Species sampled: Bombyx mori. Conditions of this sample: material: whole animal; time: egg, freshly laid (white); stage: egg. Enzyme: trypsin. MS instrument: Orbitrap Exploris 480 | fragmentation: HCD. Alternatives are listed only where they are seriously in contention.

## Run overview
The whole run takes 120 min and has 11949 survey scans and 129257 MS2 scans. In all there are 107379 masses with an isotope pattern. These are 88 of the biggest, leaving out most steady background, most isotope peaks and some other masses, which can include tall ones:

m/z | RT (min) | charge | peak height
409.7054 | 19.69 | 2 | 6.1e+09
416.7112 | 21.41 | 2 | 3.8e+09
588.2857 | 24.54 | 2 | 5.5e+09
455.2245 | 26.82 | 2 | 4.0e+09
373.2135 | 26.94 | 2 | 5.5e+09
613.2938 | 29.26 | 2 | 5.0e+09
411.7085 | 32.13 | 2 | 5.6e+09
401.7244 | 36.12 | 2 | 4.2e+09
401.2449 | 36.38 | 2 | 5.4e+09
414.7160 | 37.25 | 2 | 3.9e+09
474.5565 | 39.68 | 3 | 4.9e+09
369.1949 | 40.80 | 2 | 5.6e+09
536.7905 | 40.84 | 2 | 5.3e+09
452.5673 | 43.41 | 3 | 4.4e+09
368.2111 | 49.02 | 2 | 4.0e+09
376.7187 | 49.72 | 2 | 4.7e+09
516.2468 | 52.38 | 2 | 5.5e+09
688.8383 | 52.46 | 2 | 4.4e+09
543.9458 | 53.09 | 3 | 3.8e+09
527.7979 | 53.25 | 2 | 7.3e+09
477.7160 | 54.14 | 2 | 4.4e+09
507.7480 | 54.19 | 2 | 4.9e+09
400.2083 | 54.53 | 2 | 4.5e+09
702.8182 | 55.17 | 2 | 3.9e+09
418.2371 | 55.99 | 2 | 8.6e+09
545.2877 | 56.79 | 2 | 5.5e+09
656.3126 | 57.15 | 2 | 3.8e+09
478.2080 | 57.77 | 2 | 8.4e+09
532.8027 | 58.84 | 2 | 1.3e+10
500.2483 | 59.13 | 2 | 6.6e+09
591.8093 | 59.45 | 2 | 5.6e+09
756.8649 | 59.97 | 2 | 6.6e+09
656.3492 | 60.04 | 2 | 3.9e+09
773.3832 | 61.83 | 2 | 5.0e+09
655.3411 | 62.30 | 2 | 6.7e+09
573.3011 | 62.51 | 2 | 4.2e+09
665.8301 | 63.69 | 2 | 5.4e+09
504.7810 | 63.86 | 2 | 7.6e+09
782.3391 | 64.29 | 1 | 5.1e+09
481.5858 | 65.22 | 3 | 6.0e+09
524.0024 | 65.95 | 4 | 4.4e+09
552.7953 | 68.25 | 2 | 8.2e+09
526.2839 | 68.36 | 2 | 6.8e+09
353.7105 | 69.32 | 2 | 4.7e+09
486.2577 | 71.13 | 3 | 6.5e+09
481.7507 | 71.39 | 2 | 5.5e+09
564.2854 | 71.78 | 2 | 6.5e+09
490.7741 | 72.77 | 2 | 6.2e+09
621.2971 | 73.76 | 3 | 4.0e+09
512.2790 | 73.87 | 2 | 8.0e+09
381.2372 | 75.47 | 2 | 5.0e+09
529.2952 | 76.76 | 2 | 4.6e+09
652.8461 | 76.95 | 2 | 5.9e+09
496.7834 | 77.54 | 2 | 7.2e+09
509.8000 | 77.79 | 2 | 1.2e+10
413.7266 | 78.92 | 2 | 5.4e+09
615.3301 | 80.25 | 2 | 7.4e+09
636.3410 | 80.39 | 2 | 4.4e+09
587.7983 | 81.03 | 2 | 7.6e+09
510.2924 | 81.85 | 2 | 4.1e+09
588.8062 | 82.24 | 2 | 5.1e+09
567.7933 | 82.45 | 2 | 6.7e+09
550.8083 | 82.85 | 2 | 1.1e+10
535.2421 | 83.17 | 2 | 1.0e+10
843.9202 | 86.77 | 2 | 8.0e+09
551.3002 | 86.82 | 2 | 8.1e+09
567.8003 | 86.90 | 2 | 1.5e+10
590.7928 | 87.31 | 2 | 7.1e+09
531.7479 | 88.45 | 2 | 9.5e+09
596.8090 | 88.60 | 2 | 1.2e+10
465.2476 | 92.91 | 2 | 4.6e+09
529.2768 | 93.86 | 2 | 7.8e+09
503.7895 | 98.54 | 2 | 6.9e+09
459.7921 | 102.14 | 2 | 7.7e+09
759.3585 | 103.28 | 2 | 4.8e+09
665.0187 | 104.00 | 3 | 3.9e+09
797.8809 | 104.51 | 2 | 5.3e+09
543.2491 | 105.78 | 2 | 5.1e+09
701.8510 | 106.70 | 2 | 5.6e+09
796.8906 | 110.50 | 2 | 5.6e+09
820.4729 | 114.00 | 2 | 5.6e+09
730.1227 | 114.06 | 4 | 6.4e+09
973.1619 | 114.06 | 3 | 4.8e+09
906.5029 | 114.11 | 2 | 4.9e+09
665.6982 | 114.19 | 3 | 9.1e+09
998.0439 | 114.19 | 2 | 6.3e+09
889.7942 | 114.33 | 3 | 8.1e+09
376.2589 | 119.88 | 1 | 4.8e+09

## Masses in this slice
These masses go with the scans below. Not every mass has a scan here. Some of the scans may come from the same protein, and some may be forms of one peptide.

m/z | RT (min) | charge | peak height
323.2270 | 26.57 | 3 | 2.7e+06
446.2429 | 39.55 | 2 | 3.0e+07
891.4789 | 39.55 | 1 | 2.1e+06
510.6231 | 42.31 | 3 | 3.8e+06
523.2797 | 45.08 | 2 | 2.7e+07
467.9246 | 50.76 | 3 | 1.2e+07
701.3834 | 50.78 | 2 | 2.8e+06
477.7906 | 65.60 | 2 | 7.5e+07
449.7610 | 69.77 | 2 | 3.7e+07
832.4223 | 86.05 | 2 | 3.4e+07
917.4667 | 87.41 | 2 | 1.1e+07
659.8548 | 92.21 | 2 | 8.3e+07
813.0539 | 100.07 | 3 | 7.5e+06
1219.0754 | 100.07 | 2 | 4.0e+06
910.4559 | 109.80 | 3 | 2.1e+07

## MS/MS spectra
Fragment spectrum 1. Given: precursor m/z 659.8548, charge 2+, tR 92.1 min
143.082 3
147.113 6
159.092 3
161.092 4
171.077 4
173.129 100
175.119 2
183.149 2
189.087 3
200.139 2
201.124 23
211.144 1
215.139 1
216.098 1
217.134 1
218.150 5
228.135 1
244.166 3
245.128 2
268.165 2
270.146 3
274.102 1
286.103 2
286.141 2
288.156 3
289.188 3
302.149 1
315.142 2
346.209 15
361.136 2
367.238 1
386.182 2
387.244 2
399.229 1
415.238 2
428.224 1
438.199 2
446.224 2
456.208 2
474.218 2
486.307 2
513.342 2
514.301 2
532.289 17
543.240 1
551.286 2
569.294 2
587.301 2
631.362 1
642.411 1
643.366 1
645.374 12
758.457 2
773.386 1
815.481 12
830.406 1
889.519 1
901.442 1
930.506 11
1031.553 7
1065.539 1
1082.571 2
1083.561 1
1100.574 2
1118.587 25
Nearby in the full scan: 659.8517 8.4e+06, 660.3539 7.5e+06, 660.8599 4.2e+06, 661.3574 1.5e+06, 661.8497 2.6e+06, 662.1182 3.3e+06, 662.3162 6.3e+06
Identified fragments: 143.082 AA internal, 147.113 y1, 159.092 imm(W), 161.092 ST-CO internal, 171.077 ST-H2O internal, 173.129 a2, 189.087 ST internal, 200.139 y2-H2O, 201.124 b2, 218.150 y2, 270.146 b3-H2O, 274.102 TDG internal, 286.141 DGL internal, 288.156 b3, 289.188 y3, 346.209 y4, 361.136 STDG internal, 386.182 WGAA internal, 532.289 y5, 543.240 b6-H2O, 551.286 y11-NH3++, 645.374 y6, 758.457 y7, 815.481 y8, 930.506 y9, 1031.553 y10, 1100.574 y11-H2O, 1118.587 y11
Putative IDs:
1) SISTDGLLWGAAK - confident, 99%
Source protein: Elongation factor 1 delta (ef-1d, Q9BPS1)

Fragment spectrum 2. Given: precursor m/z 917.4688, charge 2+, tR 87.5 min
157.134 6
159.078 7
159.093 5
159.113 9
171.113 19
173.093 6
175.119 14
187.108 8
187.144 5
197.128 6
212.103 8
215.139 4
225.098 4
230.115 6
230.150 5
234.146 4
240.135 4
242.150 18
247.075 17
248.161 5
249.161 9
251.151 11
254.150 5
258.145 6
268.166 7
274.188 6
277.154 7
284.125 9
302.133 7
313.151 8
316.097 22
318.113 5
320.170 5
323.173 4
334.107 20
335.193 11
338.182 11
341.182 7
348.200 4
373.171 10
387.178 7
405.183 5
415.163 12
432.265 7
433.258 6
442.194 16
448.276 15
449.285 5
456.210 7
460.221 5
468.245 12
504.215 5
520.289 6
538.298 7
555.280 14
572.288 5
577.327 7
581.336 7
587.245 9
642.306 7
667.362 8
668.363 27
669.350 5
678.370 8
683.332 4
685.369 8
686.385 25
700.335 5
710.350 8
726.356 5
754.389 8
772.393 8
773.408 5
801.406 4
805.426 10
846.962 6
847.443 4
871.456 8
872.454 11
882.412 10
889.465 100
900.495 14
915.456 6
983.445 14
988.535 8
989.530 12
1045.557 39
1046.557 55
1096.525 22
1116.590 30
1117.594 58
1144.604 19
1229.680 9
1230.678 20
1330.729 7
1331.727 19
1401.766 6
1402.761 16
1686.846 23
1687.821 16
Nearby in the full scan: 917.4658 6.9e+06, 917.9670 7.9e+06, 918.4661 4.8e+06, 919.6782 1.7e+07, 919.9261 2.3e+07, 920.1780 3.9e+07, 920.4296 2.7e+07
Identified fragments: 230.150 y2-H2O, 240.135 SVA-H2O internal, 242.150 LAG internal, 247.075 b2, 248.161 y2, 254.150 GVP internal, 258.145 SVA internal, 313.151 PNT internal, 316.097 b3-H2O, 334.107 b3, 335.193 y3, 373.171 DSVA internal, 415.163 b4-H2O, 442.194 PNTE internal, 448.276 y4, 504.215 b5, 555.280 PNTEL internal, 577.327 y5, 587.245 b6-H2O, 678.370 y6, 700.335 b7-H2O, 871.456 y8-H2O, 889.465 y8, 988.535 y9, 1045.557 y10, 1116.590 y11, 1229.680 y12, 1330.729 y13, 1401.766 y14, 1687.821 b17
Putative IDs:
1) MDSVATLAGVPNTELSTK - confident, 99%
Source protein: Elongation factor 1 delta (ef-1d, Q9BPS1)

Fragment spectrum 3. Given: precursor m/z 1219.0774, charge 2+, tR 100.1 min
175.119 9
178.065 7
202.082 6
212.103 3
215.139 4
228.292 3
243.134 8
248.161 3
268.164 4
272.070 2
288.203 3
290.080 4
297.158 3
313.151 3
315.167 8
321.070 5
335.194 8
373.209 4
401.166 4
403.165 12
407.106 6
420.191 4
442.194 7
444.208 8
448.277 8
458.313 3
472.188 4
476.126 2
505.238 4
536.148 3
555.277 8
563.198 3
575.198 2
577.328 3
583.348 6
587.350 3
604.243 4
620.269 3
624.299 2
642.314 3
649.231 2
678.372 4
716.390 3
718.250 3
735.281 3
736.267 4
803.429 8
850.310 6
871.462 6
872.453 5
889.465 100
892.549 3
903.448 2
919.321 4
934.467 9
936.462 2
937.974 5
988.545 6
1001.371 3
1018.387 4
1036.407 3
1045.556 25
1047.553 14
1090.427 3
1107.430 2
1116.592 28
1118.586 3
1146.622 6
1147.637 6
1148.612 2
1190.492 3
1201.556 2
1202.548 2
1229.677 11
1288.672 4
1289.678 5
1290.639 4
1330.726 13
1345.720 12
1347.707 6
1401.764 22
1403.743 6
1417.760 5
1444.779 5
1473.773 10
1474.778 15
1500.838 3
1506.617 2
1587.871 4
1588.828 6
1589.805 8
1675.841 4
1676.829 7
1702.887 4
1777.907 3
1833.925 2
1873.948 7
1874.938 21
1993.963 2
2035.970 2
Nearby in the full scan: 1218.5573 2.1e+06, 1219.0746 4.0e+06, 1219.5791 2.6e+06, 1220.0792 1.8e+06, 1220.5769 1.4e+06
Relative to scan 2, the neutral mass is about 603.22 Da heavier. Recurring here: that scan's y6, y8, y9, y10, y11, y12, y13 and y14. Moved by the same mass: scan 2's b2 to 850.310 (b7 here).
Identified fragments: 202.082 b2, 212.103 PN internal, 215.139 TL internal, 243.134 LE internal, 248.161 y2, 272.070 EC(cam)-H2O internal, 290.080 EC(cam) internal, 297.158 b3-H2O, 313.151 PNT internal, 315.167 b3, 335.194 y3, 403.165 LEC(cam) internal, 407.106 C(cam)MD internal, 442.194 PNTE internal, 444.208 b4, 448.277 y4, 536.148 EC(cam)MD internal, 555.277 PNTEL internal, 577.328 y5, 604.243 b5, 642.314 PNTELS internal, 678.372 y6, 718.250 b6-NH3, 735.281 b6, 850.310 b7, 871.462 y8-H2O, 889.465 y8, 919.321 b8-H2O, 988.545 y9, 1018.387 b9-H2O, 1036.407 b9, 1045.556 y10, 1090.427 b10-NH3, 1116.592 y11, 1190.492 b11-H2O, 1229.677 y12, 1330.726 y13, 1401.764 y14, 1500.838 y15, 1587.871 y16, 1702.887 y17, 1833.925 y18, 1993.963 y19
Putative IDs:
1) NSLEC(cam)MDSVATLAGVPNTELSTK - fairly confident, 90%
Source protein: Elongation factor 1 delta (ef-1d, Q9BPS1)

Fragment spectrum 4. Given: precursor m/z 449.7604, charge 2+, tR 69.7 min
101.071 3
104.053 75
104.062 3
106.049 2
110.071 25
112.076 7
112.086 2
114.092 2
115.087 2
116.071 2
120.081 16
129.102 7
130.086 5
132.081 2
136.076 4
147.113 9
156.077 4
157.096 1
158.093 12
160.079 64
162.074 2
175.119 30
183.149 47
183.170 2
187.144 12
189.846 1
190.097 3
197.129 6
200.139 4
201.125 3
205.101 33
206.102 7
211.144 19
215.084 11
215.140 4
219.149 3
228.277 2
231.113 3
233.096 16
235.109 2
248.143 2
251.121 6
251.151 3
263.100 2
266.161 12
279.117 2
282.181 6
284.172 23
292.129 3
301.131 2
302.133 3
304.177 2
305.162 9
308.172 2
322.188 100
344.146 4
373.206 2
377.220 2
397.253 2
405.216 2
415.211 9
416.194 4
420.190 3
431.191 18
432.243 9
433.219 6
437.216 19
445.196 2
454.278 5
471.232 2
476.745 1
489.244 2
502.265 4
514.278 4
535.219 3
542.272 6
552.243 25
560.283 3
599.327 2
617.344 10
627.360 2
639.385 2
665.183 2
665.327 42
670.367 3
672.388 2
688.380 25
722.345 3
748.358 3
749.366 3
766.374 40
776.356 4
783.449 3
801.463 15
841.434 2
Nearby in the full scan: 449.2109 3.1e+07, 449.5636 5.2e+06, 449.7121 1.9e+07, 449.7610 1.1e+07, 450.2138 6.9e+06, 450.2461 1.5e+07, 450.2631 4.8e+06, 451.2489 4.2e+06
Identified fragments: 110.071 imm(H), 129.102 y1-H2O, 130.086 y1-NH3, 136.076 imm(Y), 147.113 y1, 183.149 a2, 211.144 b2, 266.161 y2-H2O, 282.181 b3, 284.172 y2, 292.129 AYG internal, 308.172 GIH internal, 397.253 y3, 405.216 LAYG internal, 454.278 y4, 471.232 YGIH internal, 502.265 b5, 617.344 y5, 688.380 y6, 801.463 y7
Putative IDs:
1) PLAYGIHK - confident, 99%
Source protein: Elongation factor 1 delta (ef-1d, Q9BPS1)

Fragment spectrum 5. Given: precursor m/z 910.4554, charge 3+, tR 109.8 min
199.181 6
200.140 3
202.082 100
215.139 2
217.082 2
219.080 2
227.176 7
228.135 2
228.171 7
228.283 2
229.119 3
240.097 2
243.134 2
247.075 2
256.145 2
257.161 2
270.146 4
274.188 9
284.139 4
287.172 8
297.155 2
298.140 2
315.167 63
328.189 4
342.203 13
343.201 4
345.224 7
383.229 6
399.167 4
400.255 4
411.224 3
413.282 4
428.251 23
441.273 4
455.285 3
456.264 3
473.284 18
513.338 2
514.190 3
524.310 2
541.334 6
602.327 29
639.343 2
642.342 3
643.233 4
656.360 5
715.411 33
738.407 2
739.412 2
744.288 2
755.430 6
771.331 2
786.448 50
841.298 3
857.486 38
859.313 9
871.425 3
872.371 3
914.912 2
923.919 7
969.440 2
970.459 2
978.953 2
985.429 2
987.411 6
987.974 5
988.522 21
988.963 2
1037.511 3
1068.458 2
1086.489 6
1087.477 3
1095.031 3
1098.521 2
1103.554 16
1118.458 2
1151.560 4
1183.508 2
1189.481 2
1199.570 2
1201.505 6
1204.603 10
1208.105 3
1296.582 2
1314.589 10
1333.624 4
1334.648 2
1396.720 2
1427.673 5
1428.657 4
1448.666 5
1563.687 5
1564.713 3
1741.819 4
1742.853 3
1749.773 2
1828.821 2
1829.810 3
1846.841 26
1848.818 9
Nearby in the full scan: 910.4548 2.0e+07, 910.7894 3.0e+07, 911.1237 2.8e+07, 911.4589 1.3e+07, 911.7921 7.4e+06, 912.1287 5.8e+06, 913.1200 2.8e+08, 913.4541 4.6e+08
Identified fragments: 199.181 II-CO internal, 200.140 NI-CO internal, 202.082 b2, 215.139 LE-CO internal, 217.082 TD internal, 219.080 DM-CO internal, 227.176 II internal, 228.135 NI internal, 228.171 VK internal, 229.119 LD internal, 243.134 LE internal, 247.075 DM internal, 256.145 PW-CO internal, 257.161 y2-NH3, 274.188 y2, 284.139 PW internal, 287.172 a3, 297.155 b3-H2O, 298.140 b3-NH3, 315.167 b3, 328.189 LDV internal, 342.203 ILD internal, 345.224 y3, 399.167 PWD internal, 400.255 a4, 411.224 b4-NH3, 428.251 b4, 441.273 ILDV internal, 455.285 IILD internal, 456.264 y4-NH3, 473.284 y4, 513.338 a5, 524.310 b5-NH3, 541.334 b5, 602.327 y5, 639.343 b6-NH3, 643.233 PWDDE internal, 656.360 b6, 715.411 y6, 738.407 b7-NH3, 744.288 PWDDET internal, 755.430 b7, 786.448 y7, 857.486 y8, 871.425 b15++, 914.912 y16-H2O++, 923.919 y16++, 978.953 y17-H2O++, 987.974 y17++, 988.522 y9, 1037.511 y18++, 1086.489 y19-NH3++, 1095.031 y19++, 1103.554 y10, 1151.560 y20++, 1199.570 y21-NH3++, 1204.603 y11, 1208.105 y21++, 1333.624 y12, 1396.720 b12, 1448.666 y13, 1563.687 y14, 1741.819 b15, 1749.773 y15, 1828.821 y16-H2O, 1829.810 y16-NH3, 1846.841 y16
Putative IDs:
1) SNIILDVKPWDDETDMAALEQAVR - confident, 99%
Source protein: Elongation factor 1 delta (ef-1d, Q9BPS1)

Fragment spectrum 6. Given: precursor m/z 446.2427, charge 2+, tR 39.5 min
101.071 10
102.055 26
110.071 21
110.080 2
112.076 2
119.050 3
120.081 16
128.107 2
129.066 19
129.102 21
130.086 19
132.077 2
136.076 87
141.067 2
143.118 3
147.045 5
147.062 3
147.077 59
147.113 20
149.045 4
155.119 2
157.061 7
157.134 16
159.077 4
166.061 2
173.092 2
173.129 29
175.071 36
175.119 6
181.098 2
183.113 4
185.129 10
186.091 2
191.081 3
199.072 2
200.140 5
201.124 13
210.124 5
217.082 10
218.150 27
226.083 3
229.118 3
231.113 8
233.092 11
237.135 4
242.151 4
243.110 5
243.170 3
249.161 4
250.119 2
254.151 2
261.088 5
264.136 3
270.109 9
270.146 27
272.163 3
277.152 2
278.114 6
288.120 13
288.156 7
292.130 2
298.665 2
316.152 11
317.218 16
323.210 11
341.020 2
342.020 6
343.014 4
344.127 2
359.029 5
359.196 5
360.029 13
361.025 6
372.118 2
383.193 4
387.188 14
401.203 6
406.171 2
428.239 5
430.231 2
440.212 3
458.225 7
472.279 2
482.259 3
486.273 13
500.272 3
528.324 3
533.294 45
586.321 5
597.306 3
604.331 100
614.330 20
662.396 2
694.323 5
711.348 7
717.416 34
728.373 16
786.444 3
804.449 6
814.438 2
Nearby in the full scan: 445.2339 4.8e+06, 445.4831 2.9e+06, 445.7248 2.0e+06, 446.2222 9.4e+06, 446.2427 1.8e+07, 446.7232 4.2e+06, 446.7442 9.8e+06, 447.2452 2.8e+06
Identified fragments: 102.055 imm(E), 129.102 y1-H2O, 130.086 y1-NH3, 141.067 AS-H2O internal, 147.077 a2, 147.113 y1, 157.061 b2-H2O, 157.134 LA-CO internal, 159.077 AS internal, 175.071 b2, 185.129 LA internal, 199.072 SE-H2O internal, 200.140 y2-H2O, 201.124 y2-NH3, 217.082 SE internal, 218.150 y2, 229.118 EV internal, 254.151 SLA-H2O internal, 270.109 ASE-H2O internal, 270.146 b3-H2O, 272.163 SLA internal, 288.120 ASE internal, 288.156 b3, 316.152 SEV internal, 317.218 y3, 359.196 b4, 387.188 ASEV internal, 401.203 LASE internal, 533.294 y5, 586.321 y6-H2O, 604.331 y6, 717.416 y7, 786.444 y8-H2O, 804.449 y8
Putative IDs:
1) SSLASEVAK - confident, 99%
Source protein: Elongation factor 1 delta (ef-1d, Q9BPS1)

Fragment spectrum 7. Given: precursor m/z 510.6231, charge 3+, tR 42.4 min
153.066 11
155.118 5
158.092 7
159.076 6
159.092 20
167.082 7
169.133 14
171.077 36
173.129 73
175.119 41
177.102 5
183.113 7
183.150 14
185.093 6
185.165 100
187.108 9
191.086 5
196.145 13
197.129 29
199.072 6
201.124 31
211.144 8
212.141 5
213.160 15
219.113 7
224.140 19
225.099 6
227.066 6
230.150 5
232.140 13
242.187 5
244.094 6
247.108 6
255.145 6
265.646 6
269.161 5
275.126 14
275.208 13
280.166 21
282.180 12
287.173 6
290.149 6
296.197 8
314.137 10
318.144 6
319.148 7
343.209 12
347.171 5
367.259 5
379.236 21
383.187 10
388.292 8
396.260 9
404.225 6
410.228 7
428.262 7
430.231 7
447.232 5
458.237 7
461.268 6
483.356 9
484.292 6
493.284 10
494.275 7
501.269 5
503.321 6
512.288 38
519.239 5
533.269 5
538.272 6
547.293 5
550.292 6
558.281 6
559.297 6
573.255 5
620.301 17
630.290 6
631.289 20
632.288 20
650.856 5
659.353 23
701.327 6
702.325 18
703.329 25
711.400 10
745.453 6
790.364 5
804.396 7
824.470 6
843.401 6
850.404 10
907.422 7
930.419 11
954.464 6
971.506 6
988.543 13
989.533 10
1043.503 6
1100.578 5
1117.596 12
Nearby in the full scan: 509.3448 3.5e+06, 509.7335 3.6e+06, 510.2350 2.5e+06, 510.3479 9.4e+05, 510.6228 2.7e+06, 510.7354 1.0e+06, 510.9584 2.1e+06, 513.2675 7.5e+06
Identified fragments: 185.165 a2, 213.160 b2, 275.208 y2, 282.180 b3-H2O, 388.292 y3, 503.321 y4, 550.292 y9-H2O++, 559.297 y9++, 659.353 y11++, 745.453 y6, 971.506 y8-NH3, 988.543 y8, 1117.596 y9
Putative IDs:
1) VISLENENKDLKK - confident, 99%
Source protein: Elongation factor 1 delta (ef-1d, Q9BPS1)

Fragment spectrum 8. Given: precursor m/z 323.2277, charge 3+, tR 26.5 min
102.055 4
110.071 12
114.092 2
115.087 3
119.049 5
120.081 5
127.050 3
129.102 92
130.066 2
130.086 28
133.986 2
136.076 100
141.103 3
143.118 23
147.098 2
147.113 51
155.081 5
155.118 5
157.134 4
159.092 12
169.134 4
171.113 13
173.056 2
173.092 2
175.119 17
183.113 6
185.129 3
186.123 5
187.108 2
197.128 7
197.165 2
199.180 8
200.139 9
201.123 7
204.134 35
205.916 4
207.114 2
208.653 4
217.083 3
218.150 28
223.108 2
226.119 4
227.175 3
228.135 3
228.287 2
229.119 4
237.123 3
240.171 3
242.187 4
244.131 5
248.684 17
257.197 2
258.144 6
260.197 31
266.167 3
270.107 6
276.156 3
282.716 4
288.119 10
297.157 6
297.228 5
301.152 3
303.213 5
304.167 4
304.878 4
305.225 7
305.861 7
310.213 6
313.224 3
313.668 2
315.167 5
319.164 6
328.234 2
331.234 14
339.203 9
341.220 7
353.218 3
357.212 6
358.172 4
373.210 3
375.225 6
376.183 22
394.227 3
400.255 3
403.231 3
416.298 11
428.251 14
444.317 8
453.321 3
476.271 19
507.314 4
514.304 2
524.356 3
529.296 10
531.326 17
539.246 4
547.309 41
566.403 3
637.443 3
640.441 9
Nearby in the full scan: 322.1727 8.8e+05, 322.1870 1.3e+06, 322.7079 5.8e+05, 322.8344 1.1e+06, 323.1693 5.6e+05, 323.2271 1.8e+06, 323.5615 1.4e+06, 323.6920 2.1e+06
Identified fragments: 129.102 y1-H2O, 130.086 y1-NH3, 147.113 y1, 183.113 b2-NH3, 200.139 b2, 201.123 y2-NH3, 218.150 y2, 313.224 y3-H2O, 328.234 b3, 331.234 y3, 444.317 y4, 524.356 b5, 637.443 b6, 640.441 y6
Putative IDs:
1) AKKPVLIAK - confident, 99%
Source protein: Elongation factor 1 delta (ef-1d, Q9BPS1)

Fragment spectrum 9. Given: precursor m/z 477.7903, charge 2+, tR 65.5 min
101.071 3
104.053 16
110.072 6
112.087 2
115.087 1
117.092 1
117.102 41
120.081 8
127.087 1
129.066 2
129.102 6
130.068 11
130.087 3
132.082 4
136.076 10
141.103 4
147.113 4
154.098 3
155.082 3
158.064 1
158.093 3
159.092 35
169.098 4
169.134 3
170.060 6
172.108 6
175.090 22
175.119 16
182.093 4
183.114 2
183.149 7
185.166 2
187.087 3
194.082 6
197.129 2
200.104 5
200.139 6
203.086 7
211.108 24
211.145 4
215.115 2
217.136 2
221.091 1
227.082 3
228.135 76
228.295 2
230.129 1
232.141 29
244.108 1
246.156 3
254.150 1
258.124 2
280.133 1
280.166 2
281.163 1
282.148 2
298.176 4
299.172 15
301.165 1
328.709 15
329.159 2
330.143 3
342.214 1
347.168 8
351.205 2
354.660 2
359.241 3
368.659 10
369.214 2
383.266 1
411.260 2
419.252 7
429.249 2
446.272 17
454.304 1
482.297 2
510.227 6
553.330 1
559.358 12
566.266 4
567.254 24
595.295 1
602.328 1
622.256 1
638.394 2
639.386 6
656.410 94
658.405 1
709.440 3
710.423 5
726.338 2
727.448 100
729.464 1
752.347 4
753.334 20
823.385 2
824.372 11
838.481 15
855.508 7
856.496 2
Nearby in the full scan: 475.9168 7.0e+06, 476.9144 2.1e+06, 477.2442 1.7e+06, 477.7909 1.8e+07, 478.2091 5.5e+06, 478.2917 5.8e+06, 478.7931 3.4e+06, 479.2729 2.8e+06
Identified fragments: 101.071 imm(Q), 112.087 imm(R-NH3), 141.103 AP-CO internal, 158.093 y1-NH3, 169.098 AP internal, 172.108 QA-CO internal, 175.119 y1, 183.149 PL-CO internal, 200.104 QA internal, 200.139 a2, 211.108 b2-NH3, 211.145 PL internal, 228.135 b2, 246.156 y2, 280.166 PLS-H2O internal, 281.163 b3-H2O, 282.148 b3-NH3, 298.176 PLS internal, 299.172 b3, 328.709 y6++, 342.214 y3-NH3, 359.241 y3, 369.214 APLS internal, 411.260 PLSL internal, 419.252 y8-H2O++, 429.249 y4-NH3, 446.272 y4, 482.297 PLSLA internal, 559.358 y5, 638.394 y6-H2O, 639.386 y6-NH3, 656.410 y6, 709.440 y7-H2O, 710.423 y7-NH3, 727.448 y7, 838.481 y8-NH3, 855.508 y8
Putative IDs:
1) VQAPLSLAR - confident, 99%
Source protein: Elongation factor 1 delta (ef-1d, Q9BPS1)

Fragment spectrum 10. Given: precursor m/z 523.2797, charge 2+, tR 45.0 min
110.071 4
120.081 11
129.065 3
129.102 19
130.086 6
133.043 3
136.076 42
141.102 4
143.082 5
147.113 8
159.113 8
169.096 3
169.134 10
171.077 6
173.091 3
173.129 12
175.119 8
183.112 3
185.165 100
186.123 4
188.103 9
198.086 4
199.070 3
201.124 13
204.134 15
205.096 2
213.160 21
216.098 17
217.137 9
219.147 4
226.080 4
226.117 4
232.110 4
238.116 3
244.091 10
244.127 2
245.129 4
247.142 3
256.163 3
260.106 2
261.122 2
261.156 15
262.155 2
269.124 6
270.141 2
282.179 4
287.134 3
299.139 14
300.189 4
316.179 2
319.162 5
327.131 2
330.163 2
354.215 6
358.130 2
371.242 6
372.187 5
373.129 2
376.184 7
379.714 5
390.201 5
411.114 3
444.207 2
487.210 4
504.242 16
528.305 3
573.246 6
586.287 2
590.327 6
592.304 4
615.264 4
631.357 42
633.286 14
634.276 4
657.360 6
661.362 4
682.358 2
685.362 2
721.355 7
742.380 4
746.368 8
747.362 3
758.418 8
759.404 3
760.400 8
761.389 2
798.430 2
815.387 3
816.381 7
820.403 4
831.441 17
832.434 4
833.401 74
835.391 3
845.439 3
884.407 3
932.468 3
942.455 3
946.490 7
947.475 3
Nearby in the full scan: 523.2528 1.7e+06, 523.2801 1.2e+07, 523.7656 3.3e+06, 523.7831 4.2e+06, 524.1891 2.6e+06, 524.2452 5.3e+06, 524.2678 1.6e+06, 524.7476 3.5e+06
Compared with scan 7, this peptide measures about 484.30 Da lighter. Shared peaks include that scan's b2. Moved by the same mass: that scan's y6 to 261.156 (y2 here), y8 to 504.242 (y4 here), y9 to 633.286 (y5 here).
Identified fragments: 129.102 y1-H2O, 130.086 y1-NH3, 147.113 y1, 185.165 a2, 213.160 b2, 244.127 y2-NH3, 261.156 y2, 282.179 b3-H2O, 300.189 b3, 372.187 y3-H2O, 390.201 y3, 444.207 SLEN internal, 504.242 y4, 633.286 y5, 746.368 y6, 815.387 y7-H2O, 816.381 y7-NH3, 833.401 y7, 946.490 y8
Putative IDs:
1) VISLENENK - confident, 99%
Source protein: Elongation factor 1 delta (ef-1d, Q9BPS1)
Looks chimeric with: NTAEPYPVR, charge 2, m/z 523.77; its peaks: 175.119 y1, 216.098 b2, 287.134 b3, 371.242 y3, 631.357 y5, 760.400 y6, 831.441 y7

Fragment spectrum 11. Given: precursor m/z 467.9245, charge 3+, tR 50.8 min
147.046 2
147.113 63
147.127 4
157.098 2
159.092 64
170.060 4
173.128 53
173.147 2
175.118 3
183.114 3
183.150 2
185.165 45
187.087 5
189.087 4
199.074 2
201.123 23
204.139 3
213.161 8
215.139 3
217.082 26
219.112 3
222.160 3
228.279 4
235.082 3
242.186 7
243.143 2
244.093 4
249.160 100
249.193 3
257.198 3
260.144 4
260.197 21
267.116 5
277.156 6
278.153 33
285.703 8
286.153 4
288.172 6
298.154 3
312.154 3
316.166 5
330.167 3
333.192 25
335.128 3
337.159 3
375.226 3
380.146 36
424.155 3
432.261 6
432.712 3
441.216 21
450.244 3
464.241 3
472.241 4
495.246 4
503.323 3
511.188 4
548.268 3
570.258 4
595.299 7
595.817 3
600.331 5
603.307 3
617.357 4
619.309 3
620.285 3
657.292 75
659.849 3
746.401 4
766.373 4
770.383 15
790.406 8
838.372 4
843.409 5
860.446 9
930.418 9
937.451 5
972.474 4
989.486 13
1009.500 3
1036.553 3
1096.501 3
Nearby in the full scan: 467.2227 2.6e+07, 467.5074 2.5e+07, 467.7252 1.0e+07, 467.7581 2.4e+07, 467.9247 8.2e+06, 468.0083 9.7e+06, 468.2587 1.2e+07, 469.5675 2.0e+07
Against scan 7, the neutral mass is about 128.10 Da lighter. The peaks in common include scan 7's b2. Moved by the same mass: that scan's y2 to 147.113 (y1 here), y3 to 260.197 (y2 here), y4 to 375.226 (y3 here), y6 to 617.357 (y5 here), y8 to 860.446 (y7 here).
Identified fragments: 147.113 y1, 185.165 a2, 213.161 b2, 242.186 y2-H2O, 260.197 y2, 312.154 SLE-H2O internal, 330.167 SLE internal, 375.226 y3, 495.246 y8++, 503.323 y4, 595.299 y10++, 600.331 y5-NH3, 617.357 y5, 746.401 y6, 843.409 y7-NH3, 860.446 y7, 972.474 y8-NH3, 989.486 y8
Putative IDs:
1) VISLENENKDLK - confident, 99%
Source protein: Elongation factor 1 delta (ef-1d, Q9BPS1)

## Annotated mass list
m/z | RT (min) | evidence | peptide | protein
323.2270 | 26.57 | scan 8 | AKKPVLIAK | ef-1d
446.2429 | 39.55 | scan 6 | SSLASEVAK | ef-1d
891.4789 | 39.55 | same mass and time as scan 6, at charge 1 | SSLASEVAK | ef-1d
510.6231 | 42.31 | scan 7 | VISLENENKDLKK | ef-1d
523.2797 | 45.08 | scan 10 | VISLENENK | ef-1d
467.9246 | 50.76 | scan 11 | VISLENENKDLK | ef-1d
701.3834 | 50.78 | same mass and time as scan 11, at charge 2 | VISLENENKDLK | ef-1d
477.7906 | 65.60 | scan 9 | VQAPLSLAR | ef-1d
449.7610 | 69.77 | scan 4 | PLAYGIHK | ef-1d
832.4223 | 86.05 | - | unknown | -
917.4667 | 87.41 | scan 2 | MDSVATLAGVPNTELSTK | ef-1d
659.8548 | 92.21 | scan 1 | SISTDGLLWGAAK | ef-1d
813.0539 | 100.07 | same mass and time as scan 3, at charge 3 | NSLEC(cam)MDSVATLAGVPNTELSTK | ef-1d
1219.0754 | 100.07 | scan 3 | NSLEC(cam)MDSVATLAGVPNTELSTK | ef-1d
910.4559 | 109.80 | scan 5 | SNIILDVKPWDDETDMAALEQAVR | ef-1d

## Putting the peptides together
- Scans 1, 2, 3, 4, 5, 6, 7, 8, 9, 10 and 11: 11 peptides of Elongation factor 1 delta (ef-1d, Q9BPS1). These scans cover residues 30-47, 54-89, 168-213 and 216-223 of its 262 residues.